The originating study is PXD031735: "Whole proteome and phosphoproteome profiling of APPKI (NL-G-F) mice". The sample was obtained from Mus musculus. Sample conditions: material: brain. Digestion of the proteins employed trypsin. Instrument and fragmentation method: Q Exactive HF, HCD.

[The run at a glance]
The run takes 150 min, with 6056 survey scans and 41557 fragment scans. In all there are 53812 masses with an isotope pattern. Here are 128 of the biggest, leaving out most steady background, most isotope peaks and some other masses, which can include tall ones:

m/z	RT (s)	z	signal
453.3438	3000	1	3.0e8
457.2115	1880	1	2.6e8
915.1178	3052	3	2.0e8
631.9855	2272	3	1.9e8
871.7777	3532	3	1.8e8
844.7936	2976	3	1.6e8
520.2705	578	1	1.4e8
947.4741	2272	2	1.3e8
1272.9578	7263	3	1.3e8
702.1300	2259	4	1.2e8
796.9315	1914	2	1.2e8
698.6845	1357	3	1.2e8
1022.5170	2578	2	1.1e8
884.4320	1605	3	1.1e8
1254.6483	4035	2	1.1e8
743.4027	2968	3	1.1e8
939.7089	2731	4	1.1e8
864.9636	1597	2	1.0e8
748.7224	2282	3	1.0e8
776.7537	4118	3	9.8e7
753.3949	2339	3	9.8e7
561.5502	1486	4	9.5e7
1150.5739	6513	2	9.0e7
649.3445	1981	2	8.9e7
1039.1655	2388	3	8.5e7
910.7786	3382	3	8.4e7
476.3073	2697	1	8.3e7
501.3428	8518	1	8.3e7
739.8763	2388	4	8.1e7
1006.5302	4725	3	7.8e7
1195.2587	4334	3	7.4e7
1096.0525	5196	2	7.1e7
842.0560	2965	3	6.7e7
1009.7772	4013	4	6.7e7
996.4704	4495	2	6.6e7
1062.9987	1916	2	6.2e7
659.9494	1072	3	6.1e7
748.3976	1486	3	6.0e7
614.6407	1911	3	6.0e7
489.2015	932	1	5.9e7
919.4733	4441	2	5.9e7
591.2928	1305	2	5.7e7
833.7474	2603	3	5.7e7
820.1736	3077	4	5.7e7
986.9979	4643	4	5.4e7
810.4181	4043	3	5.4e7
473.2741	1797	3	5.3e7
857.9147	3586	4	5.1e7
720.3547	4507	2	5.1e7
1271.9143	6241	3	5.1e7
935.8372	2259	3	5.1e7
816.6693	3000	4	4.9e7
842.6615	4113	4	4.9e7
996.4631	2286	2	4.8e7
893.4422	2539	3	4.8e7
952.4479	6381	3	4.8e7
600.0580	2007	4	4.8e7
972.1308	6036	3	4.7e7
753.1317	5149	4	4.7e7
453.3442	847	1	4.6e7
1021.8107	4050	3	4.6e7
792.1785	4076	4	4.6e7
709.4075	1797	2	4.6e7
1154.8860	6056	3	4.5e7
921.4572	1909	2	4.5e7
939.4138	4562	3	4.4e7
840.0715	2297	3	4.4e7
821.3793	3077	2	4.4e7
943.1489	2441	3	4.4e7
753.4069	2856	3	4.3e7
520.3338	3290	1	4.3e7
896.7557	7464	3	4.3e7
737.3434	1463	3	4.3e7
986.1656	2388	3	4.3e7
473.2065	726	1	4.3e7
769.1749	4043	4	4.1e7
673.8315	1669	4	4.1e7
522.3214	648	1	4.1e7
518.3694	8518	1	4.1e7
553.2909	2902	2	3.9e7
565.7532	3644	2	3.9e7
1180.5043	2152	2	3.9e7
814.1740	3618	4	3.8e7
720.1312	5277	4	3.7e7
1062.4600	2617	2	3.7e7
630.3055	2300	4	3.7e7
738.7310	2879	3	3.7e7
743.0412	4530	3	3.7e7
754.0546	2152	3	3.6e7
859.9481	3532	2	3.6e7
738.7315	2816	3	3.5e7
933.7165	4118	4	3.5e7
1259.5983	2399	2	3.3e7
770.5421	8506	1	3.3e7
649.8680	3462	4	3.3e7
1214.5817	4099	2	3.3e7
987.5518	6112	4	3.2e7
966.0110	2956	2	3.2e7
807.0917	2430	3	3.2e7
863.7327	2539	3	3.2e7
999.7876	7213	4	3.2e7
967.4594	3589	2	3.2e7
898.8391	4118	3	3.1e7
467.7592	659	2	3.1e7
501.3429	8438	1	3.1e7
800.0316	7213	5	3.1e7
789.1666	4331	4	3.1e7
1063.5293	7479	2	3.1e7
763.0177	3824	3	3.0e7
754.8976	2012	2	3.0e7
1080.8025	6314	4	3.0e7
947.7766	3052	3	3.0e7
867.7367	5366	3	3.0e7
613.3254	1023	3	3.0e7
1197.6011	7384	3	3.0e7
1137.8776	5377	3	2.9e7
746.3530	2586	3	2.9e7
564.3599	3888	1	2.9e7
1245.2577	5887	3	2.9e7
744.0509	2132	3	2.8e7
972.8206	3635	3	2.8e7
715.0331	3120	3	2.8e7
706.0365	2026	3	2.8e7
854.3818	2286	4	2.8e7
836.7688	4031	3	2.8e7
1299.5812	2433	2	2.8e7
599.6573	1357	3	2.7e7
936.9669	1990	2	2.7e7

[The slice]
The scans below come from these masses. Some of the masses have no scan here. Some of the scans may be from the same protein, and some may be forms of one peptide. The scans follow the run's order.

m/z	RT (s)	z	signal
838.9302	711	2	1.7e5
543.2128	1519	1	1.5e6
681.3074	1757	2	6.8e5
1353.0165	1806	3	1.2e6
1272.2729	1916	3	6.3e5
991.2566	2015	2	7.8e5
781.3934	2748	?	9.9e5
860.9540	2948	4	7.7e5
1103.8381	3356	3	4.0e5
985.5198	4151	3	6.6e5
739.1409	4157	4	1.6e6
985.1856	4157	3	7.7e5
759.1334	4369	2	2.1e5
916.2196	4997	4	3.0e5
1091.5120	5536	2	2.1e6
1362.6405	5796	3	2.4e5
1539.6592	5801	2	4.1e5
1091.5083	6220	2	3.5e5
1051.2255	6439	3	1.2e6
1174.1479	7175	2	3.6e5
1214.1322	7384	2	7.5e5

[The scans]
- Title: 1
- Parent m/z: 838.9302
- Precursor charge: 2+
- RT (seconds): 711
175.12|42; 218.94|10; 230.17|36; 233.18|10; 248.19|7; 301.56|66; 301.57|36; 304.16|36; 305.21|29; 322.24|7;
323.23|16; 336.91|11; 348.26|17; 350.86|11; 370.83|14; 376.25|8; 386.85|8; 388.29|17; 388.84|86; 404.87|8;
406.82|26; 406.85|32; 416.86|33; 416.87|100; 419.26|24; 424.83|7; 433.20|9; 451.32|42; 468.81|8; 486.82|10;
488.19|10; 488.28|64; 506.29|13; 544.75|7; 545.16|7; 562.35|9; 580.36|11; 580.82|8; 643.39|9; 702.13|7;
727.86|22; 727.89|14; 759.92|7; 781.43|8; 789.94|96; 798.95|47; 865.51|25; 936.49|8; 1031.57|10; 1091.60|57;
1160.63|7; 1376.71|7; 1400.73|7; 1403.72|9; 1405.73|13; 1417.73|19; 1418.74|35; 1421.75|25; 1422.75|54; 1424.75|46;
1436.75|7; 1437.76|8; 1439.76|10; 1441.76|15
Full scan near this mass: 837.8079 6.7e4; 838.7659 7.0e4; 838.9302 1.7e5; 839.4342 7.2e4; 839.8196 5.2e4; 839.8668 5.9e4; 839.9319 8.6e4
Suggested sequence: [TMTpro]-NS[Phospho]PEK[TMTpro]EER (very strong, 99%)
Protein: Protein EFR3 homolog B (Efr3b, Q6ZQ18)
Peaks accounted for:
789.94 prec-H3PO4^2
488.28 b2-H3PO4
1091.60 y6
175.12 y1
304.16 y2
305.21 cleaved tag
865.51 y4
419.26 b1
433.20 y3
580.82 y7-H3PO4^2
1160.63 y7-H3PO4

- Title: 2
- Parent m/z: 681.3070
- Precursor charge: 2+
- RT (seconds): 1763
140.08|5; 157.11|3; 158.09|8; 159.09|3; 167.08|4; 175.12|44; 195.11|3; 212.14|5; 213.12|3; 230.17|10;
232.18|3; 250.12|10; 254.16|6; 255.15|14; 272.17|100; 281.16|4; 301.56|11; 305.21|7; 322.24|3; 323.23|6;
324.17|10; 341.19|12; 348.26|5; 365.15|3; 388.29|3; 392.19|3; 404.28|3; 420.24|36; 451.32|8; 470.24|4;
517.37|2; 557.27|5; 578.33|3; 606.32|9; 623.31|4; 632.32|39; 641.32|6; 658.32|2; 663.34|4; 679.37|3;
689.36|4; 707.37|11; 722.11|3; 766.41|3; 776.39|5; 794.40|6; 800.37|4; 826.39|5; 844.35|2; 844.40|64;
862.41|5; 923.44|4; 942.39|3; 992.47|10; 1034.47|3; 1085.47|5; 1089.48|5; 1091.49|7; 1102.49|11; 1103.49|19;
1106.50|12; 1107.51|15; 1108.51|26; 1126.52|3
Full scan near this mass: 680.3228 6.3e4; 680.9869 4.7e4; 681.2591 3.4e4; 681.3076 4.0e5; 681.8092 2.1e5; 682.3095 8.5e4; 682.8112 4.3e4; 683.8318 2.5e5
Suggested sequence: [TMTpro]-DWTSES[Phospho]PR (very strong, 99%)
Protein: non-specific serine/threonine protein kinase (Lmtk3, A0A3B2WCD2)
Peaks accounted for:
272.17 y2
844.40 y7-H3PO4
175.12 y1
632.32 prec-H3PO4^2
420.24 b1
255.15 y2-NH3
341.19 y3-H3PO4
707.37 b3
992.47 b6-H3PO4
606.32 b2
158.09 y1-NH3
305.21 cleaved tag
254.16 y2-H2O
794.40 b4
776.39 b4-H2O
557.27 y5-H3PO4
923.44 b5
470.24 y4-H3PO4
689.36 b3-H2O
157.11 y1-H2O
159.09 immonium W
578.33 a2
766.41 a4
679.37 a3
658.32 y6-H3PO4

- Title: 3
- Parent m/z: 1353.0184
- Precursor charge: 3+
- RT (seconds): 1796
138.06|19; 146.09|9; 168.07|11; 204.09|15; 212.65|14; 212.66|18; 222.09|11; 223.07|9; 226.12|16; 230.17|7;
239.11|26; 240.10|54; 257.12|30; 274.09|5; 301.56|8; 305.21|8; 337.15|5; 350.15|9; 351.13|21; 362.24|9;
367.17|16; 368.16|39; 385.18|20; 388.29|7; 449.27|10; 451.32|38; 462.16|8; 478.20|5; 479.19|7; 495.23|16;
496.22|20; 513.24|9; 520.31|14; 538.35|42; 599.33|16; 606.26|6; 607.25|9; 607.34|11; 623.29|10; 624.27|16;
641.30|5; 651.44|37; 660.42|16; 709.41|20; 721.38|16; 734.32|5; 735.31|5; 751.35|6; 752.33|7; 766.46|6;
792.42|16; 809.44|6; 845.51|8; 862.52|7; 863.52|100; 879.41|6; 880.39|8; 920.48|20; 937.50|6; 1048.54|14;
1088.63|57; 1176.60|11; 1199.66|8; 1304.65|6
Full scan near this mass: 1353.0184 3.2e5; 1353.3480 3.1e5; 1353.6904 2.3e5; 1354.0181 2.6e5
Suggested sequence: [TMTpro]-GSASNAQQQQQQQQQQQQQQQQQPQPDLSK[TMTpro] (very strong, 99%)
Protein: Glucocorticoid receptor (Nr3c1, P06537)
Peaks accounted for:
863.52 y5
1088.63 y7
538.35 y2
451.32 y1
651.44 y3
257.12 internal QQ
385.18 internal QQQ
920.48 b7
792.42 b6
226.12 internal QP
721.38 b5
520.31 b3
1048.54 b8
607.34 b4
1176.60 b9
449.27 b2
513.24 internal QQQQ
362.24 b1
305.21 cleaved tag
1199.66 y8-NH3
845.51 y5-H2O
1304.65 b10
766.46 y4

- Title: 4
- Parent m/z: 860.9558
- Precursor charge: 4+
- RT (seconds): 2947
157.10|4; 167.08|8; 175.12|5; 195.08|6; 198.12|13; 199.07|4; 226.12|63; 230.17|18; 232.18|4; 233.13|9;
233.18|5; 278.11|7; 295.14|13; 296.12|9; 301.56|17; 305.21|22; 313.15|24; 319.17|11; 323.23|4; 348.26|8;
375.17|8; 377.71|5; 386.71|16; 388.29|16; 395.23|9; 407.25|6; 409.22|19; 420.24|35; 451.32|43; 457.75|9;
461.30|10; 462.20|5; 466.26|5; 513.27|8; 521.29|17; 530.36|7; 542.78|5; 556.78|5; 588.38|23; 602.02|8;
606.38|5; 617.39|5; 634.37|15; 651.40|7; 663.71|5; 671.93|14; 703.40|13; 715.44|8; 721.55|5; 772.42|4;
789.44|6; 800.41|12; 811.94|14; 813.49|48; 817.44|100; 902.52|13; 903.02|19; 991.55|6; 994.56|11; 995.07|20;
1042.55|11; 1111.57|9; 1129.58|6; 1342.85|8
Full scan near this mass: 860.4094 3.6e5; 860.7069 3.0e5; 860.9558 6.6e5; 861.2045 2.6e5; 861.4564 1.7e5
Suggested sequence: [TMTpro]-DTLS[Phospho]NPQSPQPSPYNSPK[TMTpro]PQHK[TMTpro] with an M+1 precursor (very strong, 98%)
Protein: E3 ubiquitin-protein ligase NEDD4-like (Nedd4l, Q8CFI0)
Peaks accounted for:
817.44 b5-H3PO4
226.12 internal PQ
813.49 y4
451.32 y1
420.24 b1
313.15 internal PQS
588.38 y2
305.21 cleaved tag
995.07 y12^2 M+1
903.02 y10^2 M+1
521.29 b2
634.37 b3
671.93 y6^2
295.14 internal PQS-H2O
703.40 b4-H3PO4
902.52 y10^2
198.12 internal PQ-CO
994.56 y12^2
1042.55 b7-H3PO4
1342.85 y6
715.44 y7^2
375.17 internal PYN
602.02 y10^3
278.11 internal YN
530.36 internal PK[TMTpro]
407.25 y4^2
991.55 internal PYNSPK[TMTpro]
1129.58 b8-H3PO4
462.20 internal SPYN
617.39 internal SPK[TMTpro]
606.38 a3

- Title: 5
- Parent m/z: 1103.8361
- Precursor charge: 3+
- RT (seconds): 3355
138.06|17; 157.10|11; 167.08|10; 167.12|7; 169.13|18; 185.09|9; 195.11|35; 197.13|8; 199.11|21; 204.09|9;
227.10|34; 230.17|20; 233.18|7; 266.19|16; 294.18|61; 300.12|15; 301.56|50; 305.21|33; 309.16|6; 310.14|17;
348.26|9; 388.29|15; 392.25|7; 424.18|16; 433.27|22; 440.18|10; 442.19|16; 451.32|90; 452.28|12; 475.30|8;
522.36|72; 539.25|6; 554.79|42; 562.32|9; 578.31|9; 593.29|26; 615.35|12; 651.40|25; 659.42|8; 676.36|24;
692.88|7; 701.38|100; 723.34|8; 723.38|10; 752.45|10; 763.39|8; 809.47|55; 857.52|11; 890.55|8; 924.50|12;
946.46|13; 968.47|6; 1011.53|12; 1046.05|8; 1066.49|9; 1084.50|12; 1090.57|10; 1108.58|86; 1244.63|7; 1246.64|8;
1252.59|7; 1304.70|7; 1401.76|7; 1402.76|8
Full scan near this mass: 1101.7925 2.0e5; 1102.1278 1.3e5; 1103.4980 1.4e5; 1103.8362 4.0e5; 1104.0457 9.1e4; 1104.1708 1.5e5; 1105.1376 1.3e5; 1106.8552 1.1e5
Suggested sequence: [TMTpro]-QENSS[Phospho]NSS[Phospho]PAPETNPPVPSDGTEAK[TMTpro] with an M+1 precursor (weak, 50%); [TMTpro]-QENSSNS[Phospho]S[Phospho]PAPETNPPVPSDGTEAK[TMTpro] with an M+1 precursor (very weak, 20%); [TMTpro]-QENSS[Phospho]NS[Phospho]SPAPETNPPVPSDGTEAK[TMTpro] with an M+1 precursor (very weak, 15%)
Protein: B-cell CLL/lymphoma 7 protein family member A (Bcl7a, Q9CXE2)
Fragments explained for the leading candidate:
701.38 y11^2
451.32 y1
1108.58 y8
522.36 y2
294.18 internal PPV
809.47 y5
554.79 y8^2
195.11 internal PP
227.10 internal PE
305.21 cleaved tag
593.29 internal PPVPSD
651.40 y3
676.36 b3
433.27 b1
199.11 internal PE-CO
169.13 internal PV-CO
442.19 internal PETN
300.12 internal PSD
946.46 b6-H3PO4
924.50 y6
1011.53 y7
157.10 internal PS-CO
752.45 y4
1090.57 y8-H2O
167.08 internal PS-H2O
562.32 b2
185.09 internal PS
1402.76 y11 M+1
197.13 internal PV
763.39 b4
1401.76 y11
167.12 internal PP-CO
1304.70 y10
309.16 internal NPP
539.25 internal PETNP

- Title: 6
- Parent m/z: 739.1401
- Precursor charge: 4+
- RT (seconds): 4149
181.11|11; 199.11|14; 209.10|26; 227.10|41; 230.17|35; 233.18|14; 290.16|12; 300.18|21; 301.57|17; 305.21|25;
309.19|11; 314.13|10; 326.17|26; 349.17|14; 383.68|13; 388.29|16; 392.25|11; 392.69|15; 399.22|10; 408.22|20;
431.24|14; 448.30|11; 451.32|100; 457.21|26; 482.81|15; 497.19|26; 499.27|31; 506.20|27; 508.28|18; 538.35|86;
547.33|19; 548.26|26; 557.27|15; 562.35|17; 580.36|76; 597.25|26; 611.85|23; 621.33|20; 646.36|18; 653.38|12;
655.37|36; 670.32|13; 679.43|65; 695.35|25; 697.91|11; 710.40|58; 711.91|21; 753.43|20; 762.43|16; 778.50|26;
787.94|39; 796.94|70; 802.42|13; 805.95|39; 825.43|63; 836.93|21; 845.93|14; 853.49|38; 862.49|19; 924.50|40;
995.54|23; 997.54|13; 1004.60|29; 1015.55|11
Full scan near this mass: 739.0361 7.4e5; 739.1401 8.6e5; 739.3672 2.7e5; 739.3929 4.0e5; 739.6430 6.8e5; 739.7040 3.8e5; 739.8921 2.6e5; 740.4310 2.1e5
Suggested sequence: [TMTpro]-SAK[TMTpro]S[Phospho]EESLTSLHAVDGDSK[TMTpro] (very strong, 98%)
Protein: Rho GTPase-activating protein 32 (Arhgap32, Q811P8)
Peaks accounted for:
451.32 y1
538.35 y2
825.43 y5
710.40 y4
924.50 y6
805.95 b10-H3PO4^2
655.37 b7-H3PO4^2
305.21 cleaved tag
695.35 b7-H2O^2
995.54 y7
611.85 b6-H3PO4^2
711.91 b8-H3PO4^2
862.49 b11-H3PO4^2
547.33 b5-H3PO4^2
762.43 b9-H3PO4^2
482.81 b4-H3PO4^2
845.93 b10-H2O^2
802.42 b9-H2O^2
653.38 y3
448.30 b3^2
392.25 b1

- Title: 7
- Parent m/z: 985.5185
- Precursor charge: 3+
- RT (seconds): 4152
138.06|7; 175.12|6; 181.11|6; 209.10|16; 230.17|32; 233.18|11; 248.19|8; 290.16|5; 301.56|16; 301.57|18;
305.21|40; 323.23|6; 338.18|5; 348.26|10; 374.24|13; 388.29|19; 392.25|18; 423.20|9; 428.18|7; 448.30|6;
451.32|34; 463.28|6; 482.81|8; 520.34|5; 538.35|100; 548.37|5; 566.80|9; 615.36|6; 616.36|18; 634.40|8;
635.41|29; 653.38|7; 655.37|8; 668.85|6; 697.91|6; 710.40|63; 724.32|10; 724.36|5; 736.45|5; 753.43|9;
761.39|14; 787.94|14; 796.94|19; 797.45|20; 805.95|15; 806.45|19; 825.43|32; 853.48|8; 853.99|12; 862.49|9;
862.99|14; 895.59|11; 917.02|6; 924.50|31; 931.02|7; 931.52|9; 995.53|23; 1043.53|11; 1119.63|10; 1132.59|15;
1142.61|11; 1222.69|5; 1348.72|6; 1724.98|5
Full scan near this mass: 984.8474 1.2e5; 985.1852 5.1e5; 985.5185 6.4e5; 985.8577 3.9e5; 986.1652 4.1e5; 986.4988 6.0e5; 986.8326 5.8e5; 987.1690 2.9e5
Suggested sequence: [TMTpro]-SAK[TMTpro]S[Phospho]EESLTSLHAVDGDSK[TMTpro] with an M+1 precursor (strong, 95%)
Protein: Rho GTPase-activating protein 32 (Arhgap32, Q811P8)
Peaks accounted for:
538.35 y2
710.40 y4
305.21 cleaved tag
451.32 y1
825.43 y5
924.50 y6
995.53 y7
806.45 b10-H3PO4^2 M+1
392.25 b1
209.10 internal HA
805.95 b10-H3PO4^2
1132.59 y8
862.99 b11-H3PO4^2 M+1
895.59 b3
566.80 y8^2
862.49 b11-H3PO4^2
931.52 b12-H3PO4^2 M+1
423.20 internal HAVD
482.81 b4-H3PO4^2
655.37 b7-H3PO4^2
653.38 y3
931.02 b12-H3PO4^2
448.30 b3^2
463.28 b2
181.11 internal HA-CO
1222.69 b6-H3PO4
338.18 internal SLH
520.34 y2-H2O

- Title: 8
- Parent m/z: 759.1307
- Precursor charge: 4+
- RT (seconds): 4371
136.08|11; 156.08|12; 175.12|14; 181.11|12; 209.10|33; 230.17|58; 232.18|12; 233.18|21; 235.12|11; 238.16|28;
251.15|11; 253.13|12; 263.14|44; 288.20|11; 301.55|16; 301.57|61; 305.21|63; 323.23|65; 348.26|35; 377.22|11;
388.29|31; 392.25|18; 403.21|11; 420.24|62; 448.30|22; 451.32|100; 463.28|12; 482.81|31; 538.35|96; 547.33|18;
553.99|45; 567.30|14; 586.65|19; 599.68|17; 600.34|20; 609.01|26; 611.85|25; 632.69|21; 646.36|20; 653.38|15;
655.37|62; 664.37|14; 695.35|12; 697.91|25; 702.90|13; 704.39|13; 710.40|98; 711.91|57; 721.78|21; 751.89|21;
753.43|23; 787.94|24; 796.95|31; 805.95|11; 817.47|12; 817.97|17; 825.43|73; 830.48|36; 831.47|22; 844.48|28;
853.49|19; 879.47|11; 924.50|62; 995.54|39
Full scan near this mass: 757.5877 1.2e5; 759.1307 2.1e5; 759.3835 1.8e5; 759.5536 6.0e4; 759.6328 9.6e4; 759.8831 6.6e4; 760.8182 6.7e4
Suggested sequence: [TMTpro]-SAK[TMTpro]S[Phospho]EESLTS[Phospho]LHAVDGDSK[TMTpro] (weak, 45%); [TMTpro]-SAK[TMTpro]S[Phospho]EES[Phospho]LTSLHAVDGDSK[TMTpro] (weak, 40%); [TMTpro]-SAK[TMTpro]S[Phospho]EESLT[Phospho]SLHAVDGDSK[TMTpro] (very weak, 15%)
Protein: Rho GTPase-activating protein 32 (Arhgap32, Q811P8)
Fragments explained for the leading candidate:
451.32 y1
710.40 y4
538.35 y2
825.43 y5
305.21 cleaved tag
655.37 b7-H3PO4^2
924.50 y6
711.91 b8-H3PO4^2
995.54 y7
482.81 b4-H3PO4^2
611.85 b6-H3PO4^2
448.30 b3^2
751.89 b8-H2O^2
392.25 b1
547.33 b5-H3PO4^2
653.38 y3
695.35 b7-H2O^2
463.28 b2

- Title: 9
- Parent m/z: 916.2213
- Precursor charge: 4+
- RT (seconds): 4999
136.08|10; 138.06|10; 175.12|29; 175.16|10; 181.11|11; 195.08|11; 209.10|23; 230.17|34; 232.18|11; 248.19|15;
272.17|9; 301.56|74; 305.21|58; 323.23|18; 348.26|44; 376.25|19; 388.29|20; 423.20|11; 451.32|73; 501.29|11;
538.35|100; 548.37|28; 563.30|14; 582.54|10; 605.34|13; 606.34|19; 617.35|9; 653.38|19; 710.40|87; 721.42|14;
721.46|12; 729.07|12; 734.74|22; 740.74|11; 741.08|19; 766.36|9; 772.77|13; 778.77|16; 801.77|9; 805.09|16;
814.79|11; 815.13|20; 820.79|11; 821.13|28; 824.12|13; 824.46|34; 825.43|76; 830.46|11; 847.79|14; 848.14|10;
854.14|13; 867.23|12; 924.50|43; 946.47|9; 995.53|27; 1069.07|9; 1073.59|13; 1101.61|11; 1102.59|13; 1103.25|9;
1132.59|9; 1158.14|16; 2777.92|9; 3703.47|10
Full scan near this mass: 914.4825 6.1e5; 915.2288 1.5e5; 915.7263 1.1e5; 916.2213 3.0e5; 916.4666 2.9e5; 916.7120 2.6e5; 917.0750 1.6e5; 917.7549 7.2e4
Suggested sequence: [TMTpro]-AEGTLRS[Phospho]AK[TMTpro]S[Phospho]EESLTSLHAVDGDSK[TMTpro] with an M+1 precursor (very weak, 25%); [TMTpro]-AEGT[Phospho]LRSAK[TMTpro]S[Phospho]EESLTSLHAVDGDSK[TMTpro] with an M+1 precursor (very weak, 15%); [TMTpro]-AEGTLRS[Phospho]AK[TMTpro]SEES[Phospho]LTSLHAVDGDSK[TMTpro] with an M+1 precursor (very weak, 15%); [TMTpro]-AEGTLRS[Phospho]AK[TMTpro]SEESLTS[Phospho]LHAVDGDSK[TMTpro] with an M+1 precursor (very weak, 10%)
Protein: Rho GTPase-activating protein 32 (Arhgap32, Q811P8), if the peptide is right
Fragments explained for the leading candidate:
538.35 y2
710.40 y4
825.43 y5
451.32 y1
305.21 cleaved tag
348.26 a1
924.50 y6
995.53 y7
376.25 b1
653.38 y3
501.29 b7-H3PO4^2
423.20 internal HAVD
1132.59 y8

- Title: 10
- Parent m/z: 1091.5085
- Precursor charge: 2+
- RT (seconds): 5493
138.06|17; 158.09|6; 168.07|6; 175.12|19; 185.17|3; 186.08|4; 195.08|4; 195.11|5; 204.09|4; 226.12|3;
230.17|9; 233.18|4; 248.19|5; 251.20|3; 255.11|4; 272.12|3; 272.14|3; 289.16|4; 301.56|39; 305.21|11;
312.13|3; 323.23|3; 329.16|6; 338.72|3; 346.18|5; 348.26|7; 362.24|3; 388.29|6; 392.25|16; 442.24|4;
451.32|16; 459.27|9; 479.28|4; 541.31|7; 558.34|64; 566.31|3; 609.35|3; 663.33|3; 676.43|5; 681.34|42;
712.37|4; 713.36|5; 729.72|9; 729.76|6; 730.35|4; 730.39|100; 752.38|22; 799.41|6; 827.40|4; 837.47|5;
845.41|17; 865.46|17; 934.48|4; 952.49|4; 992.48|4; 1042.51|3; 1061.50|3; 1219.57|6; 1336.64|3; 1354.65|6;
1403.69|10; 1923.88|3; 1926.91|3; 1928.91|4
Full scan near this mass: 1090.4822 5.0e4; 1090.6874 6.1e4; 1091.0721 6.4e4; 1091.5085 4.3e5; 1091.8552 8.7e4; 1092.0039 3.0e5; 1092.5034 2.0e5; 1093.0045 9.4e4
Suggested sequence: [TMTpro]-SSSDALSAS[Phospho]FN[Deamidated]GDVLGNR (strong, 90%)
Protein: Rho GTPase-activating protein 32 (Arhgap32, Q811P8)
Peaks accounted for:
730.39 y7
558.34 y5
681.34 b4
752.38 b5
175.12 y1
865.46 b6
845.41 y8
392.25 b1
305.21 cleaved tag
1403.69 y14-H3PO4
459.27 y4
541.31 y5-NH3
1219.57 y12-H3PO4
329.16 y3-NH3
158.09 y1-NH3
1354.65 b11-H3PO4
346.18 y3
713.36 y7-NH3
837.47 a6
992.48 y9
934.48 b7-H2O
479.28 b2
952.49 b7
827.40 y8-H2O
442.24 y4-NH3
712.37 y7-H2O
289.16 y2
272.14 y2-NH3
1061.50 y10-H3PO4
663.33 b4-H2O
272.12 internal GDV
1042.51 prec-H3PO4^2
566.31 b3

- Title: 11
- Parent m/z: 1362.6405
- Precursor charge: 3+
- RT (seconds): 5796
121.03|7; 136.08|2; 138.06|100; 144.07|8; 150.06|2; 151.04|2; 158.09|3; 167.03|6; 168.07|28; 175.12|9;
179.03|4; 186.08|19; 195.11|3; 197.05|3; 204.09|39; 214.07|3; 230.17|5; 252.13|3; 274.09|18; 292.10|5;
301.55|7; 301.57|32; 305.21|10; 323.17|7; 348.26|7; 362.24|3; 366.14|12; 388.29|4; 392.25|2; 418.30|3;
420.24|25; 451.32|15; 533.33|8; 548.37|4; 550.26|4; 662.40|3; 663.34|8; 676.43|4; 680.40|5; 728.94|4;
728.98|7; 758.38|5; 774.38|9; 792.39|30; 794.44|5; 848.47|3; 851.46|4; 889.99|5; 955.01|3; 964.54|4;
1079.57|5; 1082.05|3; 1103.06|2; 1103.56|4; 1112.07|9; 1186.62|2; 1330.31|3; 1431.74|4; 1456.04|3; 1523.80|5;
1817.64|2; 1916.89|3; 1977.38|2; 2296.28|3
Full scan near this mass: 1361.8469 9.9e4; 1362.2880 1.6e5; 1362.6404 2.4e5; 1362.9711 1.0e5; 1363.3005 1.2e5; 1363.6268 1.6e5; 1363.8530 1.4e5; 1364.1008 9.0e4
Suggested sequence: [TMTpro]-DLFNGLDS[Phospho]EEENDGEEEVRPSK[TMTpro]DEIGSSSGR with an M+1 precursor (strong, 85%)
Protein: LysM and putative peptidoglycan-binding domain-containing protein 1 (Lysmd1, Q9D0E3)
Peaks accounted for:
792.39 y8
420.24 b1
305.21 cleaved tag
175.12 y1
1112.07 y18^2
774.38 y8-H2O
533.33 b2
663.34 y7
323.17 y7-H2O^2
1523.80 y12
794.44 b4
1079.57 b7
680.40 b3
889.99 y14^2
964.54 b6
550.26 y6
1103.56 y18-NH3^2
851.46 b5
158.09 y1-NH3
392.25 a1
1103.06 y18-H2O^2

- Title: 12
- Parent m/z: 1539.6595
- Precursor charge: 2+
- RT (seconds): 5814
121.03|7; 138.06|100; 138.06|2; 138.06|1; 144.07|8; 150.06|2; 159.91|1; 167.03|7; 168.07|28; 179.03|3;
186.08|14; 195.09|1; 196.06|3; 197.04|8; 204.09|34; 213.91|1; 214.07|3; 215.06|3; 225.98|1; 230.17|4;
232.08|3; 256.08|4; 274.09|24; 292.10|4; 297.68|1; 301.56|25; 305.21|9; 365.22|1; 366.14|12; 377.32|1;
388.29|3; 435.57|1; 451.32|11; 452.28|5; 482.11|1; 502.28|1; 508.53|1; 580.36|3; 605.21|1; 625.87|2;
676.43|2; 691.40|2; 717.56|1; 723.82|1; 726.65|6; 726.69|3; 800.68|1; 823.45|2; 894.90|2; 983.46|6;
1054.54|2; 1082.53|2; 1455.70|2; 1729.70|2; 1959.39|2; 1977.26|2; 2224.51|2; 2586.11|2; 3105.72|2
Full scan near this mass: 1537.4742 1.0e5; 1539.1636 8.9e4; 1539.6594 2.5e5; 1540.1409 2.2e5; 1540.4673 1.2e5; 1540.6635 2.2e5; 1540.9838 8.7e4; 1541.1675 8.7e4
Suggested sequence: [TMTpro]-FGESEEVEM[Oxidation]EVES[Phospho]DEEDQEK[TMTpro] (strong, 90%)
Protein: Splicing factor 3A subunit 1 (Sf3a1, Q8K4Z5)
Peaks accounted for:
451.32 y1
305.21 cleaved tag
983.46 b6
452.28 b1
580.36 y2
691.40 y3-NH3
1082.53 b7
1054.54 a7
823.45 y4

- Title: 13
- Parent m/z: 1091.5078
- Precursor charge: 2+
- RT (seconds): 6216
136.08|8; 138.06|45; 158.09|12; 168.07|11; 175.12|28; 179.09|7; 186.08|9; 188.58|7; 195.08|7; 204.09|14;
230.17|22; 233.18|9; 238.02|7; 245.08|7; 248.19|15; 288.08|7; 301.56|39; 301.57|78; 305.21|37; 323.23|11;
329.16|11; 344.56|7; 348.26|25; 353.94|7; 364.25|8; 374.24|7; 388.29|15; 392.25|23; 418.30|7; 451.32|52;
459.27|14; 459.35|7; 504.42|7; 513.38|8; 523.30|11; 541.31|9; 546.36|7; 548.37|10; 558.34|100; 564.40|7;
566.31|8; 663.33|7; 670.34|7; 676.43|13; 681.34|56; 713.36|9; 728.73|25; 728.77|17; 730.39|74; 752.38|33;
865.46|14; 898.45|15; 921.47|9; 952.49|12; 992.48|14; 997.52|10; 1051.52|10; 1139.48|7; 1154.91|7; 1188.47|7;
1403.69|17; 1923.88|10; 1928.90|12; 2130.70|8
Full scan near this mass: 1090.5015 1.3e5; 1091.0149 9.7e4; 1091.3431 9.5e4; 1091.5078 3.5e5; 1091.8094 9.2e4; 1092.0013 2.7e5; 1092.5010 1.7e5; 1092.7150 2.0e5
Same precursor as scan 10, but 12 min later. The peaks in common include scan 10's b5, b6, b7, y1, y4, y5, y7 and y9.
Suggested sequence: [TMTpro]-SSSDALSAS[Phospho]FN[Deamidated]GDVLGNR (strong, 90%)
Protein: Rho GTPase-activating protein 32 (Arhgap32, Q811P8)
Peaks accounted for:
558.34 y5
730.39 y7
681.34 b4
305.21 cleaved tag
752.38 b5
175.12 y1
392.25 b1
1403.69 y14-H3PO4
459.27 y4
865.46 b6
992.48 y9
952.49 b7
158.09 y1-NH3
329.16 y3-NH3
541.31 y5-NH3
713.36 y7-NH3
364.25 a1
566.31 b3
663.33 b4-H2O
288.08 internal N[Deamidated]GD

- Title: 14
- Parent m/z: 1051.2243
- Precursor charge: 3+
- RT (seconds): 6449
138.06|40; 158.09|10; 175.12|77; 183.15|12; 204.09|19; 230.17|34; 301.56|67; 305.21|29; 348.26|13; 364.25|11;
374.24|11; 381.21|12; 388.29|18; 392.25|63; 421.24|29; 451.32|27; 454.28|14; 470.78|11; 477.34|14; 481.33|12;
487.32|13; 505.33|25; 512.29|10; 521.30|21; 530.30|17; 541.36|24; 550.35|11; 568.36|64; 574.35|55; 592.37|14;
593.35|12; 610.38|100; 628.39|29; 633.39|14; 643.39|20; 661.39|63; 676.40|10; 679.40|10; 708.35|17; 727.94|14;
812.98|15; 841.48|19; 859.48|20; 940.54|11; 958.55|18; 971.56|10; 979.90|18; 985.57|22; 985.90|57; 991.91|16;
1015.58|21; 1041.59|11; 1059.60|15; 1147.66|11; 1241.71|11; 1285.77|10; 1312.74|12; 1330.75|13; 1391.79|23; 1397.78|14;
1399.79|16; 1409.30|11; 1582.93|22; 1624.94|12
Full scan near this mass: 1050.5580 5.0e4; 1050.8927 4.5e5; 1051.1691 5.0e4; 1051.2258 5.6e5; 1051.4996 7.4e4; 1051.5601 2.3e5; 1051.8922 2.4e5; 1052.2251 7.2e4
Suggested sequence: [TMTpro]-SLSS[Phospho]PTVTLSAPLEGAK[TMTpro]DS[Phospho]PIRR with an M+1 precursor (weak, 45%); [TMTpro]-SLSSPT[Phospho]VTLSAPLEGAK[TMTpro]DS[Phospho]PIRR with an M+1 precursor (very weak, 25%); [TMTpro]-SLSSPTVT[Phospho]LSAPLEGAK[TMTpro]DS[Phospho]PIRR with an M+1 precursor (very weak, 20%)
Protein: E3 ubiquitin-protein ligase NEDD4-like (Nedd4l, Q8CFI0)
Fragments explained for the leading candidate:
610.38 y5-H3PO4
175.12 y1
661.39 b4-H3PO4
392.25 b1
574.35 b3-H2O
305.21 cleaved tag
505.33 b2
541.36 y4
643.39 y9-H3PO4^2
859.48 b6-H3PO4
958.55 b7-H3PO4
708.35 y5
1059.60 b8-H3PO4
812.98 y12-H3PO4^2
592.37 b3
477.34 a2
1330.75 b11-H3PO4
487.32 b2-H2O
1624.94 y12-H3PO4
1147.66 y19-H3PO4^2
364.25 a1
676.40 internal GAK[TMTpro]D
158.09 y1-NH3
1285.77 y9-H3PO4

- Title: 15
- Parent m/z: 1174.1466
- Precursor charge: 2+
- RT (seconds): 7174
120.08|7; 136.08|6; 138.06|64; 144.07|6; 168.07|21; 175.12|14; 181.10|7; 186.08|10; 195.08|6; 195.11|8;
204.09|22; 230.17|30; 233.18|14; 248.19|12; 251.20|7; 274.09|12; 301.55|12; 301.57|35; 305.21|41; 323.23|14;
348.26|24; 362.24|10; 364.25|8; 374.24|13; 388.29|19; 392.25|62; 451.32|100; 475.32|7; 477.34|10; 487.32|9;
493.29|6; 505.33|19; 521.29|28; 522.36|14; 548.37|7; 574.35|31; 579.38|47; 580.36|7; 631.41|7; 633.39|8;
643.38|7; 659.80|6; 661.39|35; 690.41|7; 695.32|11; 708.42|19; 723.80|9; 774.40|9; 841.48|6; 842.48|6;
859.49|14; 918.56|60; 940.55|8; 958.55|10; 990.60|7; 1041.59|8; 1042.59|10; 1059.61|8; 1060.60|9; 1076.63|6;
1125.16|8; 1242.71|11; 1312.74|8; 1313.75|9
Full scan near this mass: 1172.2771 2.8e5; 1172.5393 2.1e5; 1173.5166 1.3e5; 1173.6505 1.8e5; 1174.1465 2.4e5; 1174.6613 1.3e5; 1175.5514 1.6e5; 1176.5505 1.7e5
Suggested sequence: [TMTpro]-SLS[Phospho]SPTVTLSAPLEGAK[TMTpro] with an M+1 precursor (weak, 50%); [TMTpro]-SLSS[Phospho]PTVTLSAPLEGAK[TMTpro] with an M+1 precursor (weak, 40%)
Protein: E3 ubiquitin-protein ligase NEDD4-like (Nedd4l, Q8CFI0)
Fragments explained for the leading candidate:
451.32 y1
392.25 b1
918.56 y6
579.38 y3
305.21 cleaved tag
661.39 b4-H3PO4
574.35 b3-H3PO4
505.33 b2
708.42 y4
859.49 b6-H3PO4
522.36 y2
477.34 a2
958.55 b7-H3PO4
1060.60 b8-H3PO4 M+1
487.32 b2-H2O
364.25 a1
1059.61 b8-H3PO4
690.41 y4-H2O
1076.63 y8

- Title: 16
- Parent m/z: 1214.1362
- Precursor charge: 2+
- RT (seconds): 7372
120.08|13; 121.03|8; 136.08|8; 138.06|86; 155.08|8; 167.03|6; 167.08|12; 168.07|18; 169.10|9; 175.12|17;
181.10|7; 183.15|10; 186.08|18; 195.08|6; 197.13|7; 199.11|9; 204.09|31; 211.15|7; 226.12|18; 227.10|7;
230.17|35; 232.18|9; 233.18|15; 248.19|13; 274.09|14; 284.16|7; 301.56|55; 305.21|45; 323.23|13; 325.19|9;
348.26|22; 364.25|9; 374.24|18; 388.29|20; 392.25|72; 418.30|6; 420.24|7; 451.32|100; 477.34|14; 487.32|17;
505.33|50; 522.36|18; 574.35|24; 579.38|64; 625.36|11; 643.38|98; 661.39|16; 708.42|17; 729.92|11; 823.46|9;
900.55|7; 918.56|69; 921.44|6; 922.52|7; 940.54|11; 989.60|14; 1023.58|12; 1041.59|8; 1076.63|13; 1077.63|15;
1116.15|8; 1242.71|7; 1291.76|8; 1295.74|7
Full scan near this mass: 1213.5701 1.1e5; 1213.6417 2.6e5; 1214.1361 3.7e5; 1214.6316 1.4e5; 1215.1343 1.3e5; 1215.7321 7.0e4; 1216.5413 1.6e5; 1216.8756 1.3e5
Suggested sequence: [TMTpro]-SLSS[Phospho]PTVT[Phospho]LSAPLEGAK[TMTpro] with an M+1 precursor (very weak, 30%); [TMTpro]-SLSS[Phospho]PT[Phospho]VTLSAPLEGAK[TMTpro] with an M+1 precursor (very weak, 20%); [TMTpro]-SLS[Phospho]SPTVT[Phospho]LSAPLEGAK[TMTpro] with an M+1 precursor (very weak, 20%); [TMTpro]-SLS[Phospho]SPT[Phospho]VTLSAPLEGAK[TMTpro] with an M+1 precursor (very weak, 20%)
Protein: E3 ubiquitin-protein ligase NEDD4-like (Nedd4l, Q8CFI0)
Fragments explained for the leading candidate:
451.32 y1
392.25 b1
918.56 y6
579.38 y3
505.33 b2
305.21 cleaved tag
574.35 b3-H2O
522.36 y2
708.42 y4
487.32 b2-H2O
661.39 b4-H3PO4
1077.63 y8 M+1
989.60 y7
477.34 a2
1076.63 y8
364.25 a1
900.55 y6-H2O

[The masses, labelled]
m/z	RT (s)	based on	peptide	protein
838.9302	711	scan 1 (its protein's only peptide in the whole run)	[TMTpro]-NS[Phospho]PEK[TMTpro]EER	Efr3b (rests on one peptide)
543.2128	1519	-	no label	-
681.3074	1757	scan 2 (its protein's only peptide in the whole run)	[TMTpro]-DWTSES[Phospho]PR	Lmtk3 (rests on one peptide)
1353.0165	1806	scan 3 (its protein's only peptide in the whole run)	[TMTpro]-GSASNAQQQQQQQQQQQQQQQQQPQPDLSK[TMTpro]	Nr3c1 (rests on one peptide)
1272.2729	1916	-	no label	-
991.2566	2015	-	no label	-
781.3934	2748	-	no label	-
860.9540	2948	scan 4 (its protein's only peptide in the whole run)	[TMTpro]-DTLS[Phospho]NPQSPQPSPYNSPK[TMTpro]PQHK[TMTpro] with an M+1 precursor	Nedd4l (rests on one peptide)
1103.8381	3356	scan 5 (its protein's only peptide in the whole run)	[TMTpro]-QENSS[Phospho]NSS[Phospho]PAPETNPPVPSDGTEAK[TMTpro] with an M+1 precursor (site uncertain)	Bcl7a (rests on one peptide)
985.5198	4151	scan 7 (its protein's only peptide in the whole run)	[TMTpro]-SAK[TMTpro]S[Phospho]EESLTSLHAVDGDSK[TMTpro] with an M+1 precursor	Arhgap32 (rests on one peptide)
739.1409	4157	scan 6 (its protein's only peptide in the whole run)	[TMTpro]-SAK[TMTpro]S[Phospho]EESLTSLHAVDGDSK[TMTpro]	Arhgap32 (rests on one peptide)
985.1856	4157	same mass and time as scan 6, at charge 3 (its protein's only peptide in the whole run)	[TMTpro]-SAK[TMTpro]S[Phospho]EESLTSLHAVDGDSK[TMTpro]	Arhgap32 (rests on one peptide)
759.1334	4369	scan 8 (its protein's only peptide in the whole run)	[TMTpro]-SAK[TMTpro]S[Phospho]EESLTS[Phospho]LHAVDGDSK[TMTpro] (site uncertain)	Arhgap32 (rests on one peptide)
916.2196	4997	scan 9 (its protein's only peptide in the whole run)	[TMTpro]-AEGTLRS[Phospho]AK[TMTpro]S[Phospho]EESLTSLHAVDGDSK[TMTpro] with an M+1 precursor (only a guess)	Arhgap32, if the peptide is right (rests on one peptide)
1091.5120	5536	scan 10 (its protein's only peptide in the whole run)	[TMTpro]-SSSDALSAS[Phospho]FN[Deamidated]GDVLGNR	Arhgap32 (rests on one peptide)
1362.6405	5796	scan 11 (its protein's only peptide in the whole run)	[TMTpro]-DLFNGLDS[Phospho]EEENDGEEEVRPSK[TMTpro]DEIGSSSGR with an M+1 precursor	Lysmd1 (rests on one peptide)
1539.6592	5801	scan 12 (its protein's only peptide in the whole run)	[TMTpro]-FGESEEVEM[Oxidation]EVES[Phospho]DEEDQEK[TMTpro]	Sf3a1 (rests on one peptide)
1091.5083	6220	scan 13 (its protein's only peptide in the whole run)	[TMTpro]-SSSDALSAS[Phospho]FN[Deamidated]GDVLGNR	Arhgap32 (rests on one peptide)
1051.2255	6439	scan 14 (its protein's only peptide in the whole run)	[TMTpro]-SLSS[Phospho]PTVTLSAPLEGAK[TMTpro]DS[Phospho]PIRR with an M+1 precursor (site uncertain)	Nedd4l (rests on one peptide)
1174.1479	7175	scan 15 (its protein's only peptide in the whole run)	[TMTpro]-SLS[Phospho]SPTVTLSAPLEGAK[TMTpro] with an M+1 precursor (site uncertain)	Nedd4l (rests on one peptide)
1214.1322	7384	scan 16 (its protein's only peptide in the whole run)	[TMTpro]-SLSS[Phospho]PTVT[Phospho]LSAPLEGAK[TMTpro] with an M+1 precursor (site uncertain)	Nedd4l (rests on one peptide)

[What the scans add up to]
- Scans 4, 14, 15 and 16: 3 peptides of E3 ubiquitin-protein ligase NEDD4-like (Nedd4l, Q8CFI0). These scans cover residues 475-497 and 501-522 of its 1004 residues.
- Scans 6, 7, 8, 10 and 13: 2 peptides of Rho GTPase-activating protein 32 (Arhgap32, Q811P8). These scans cover residues 703-721 and 730-747 of its 2089 residues. Scan 9 may belong here too.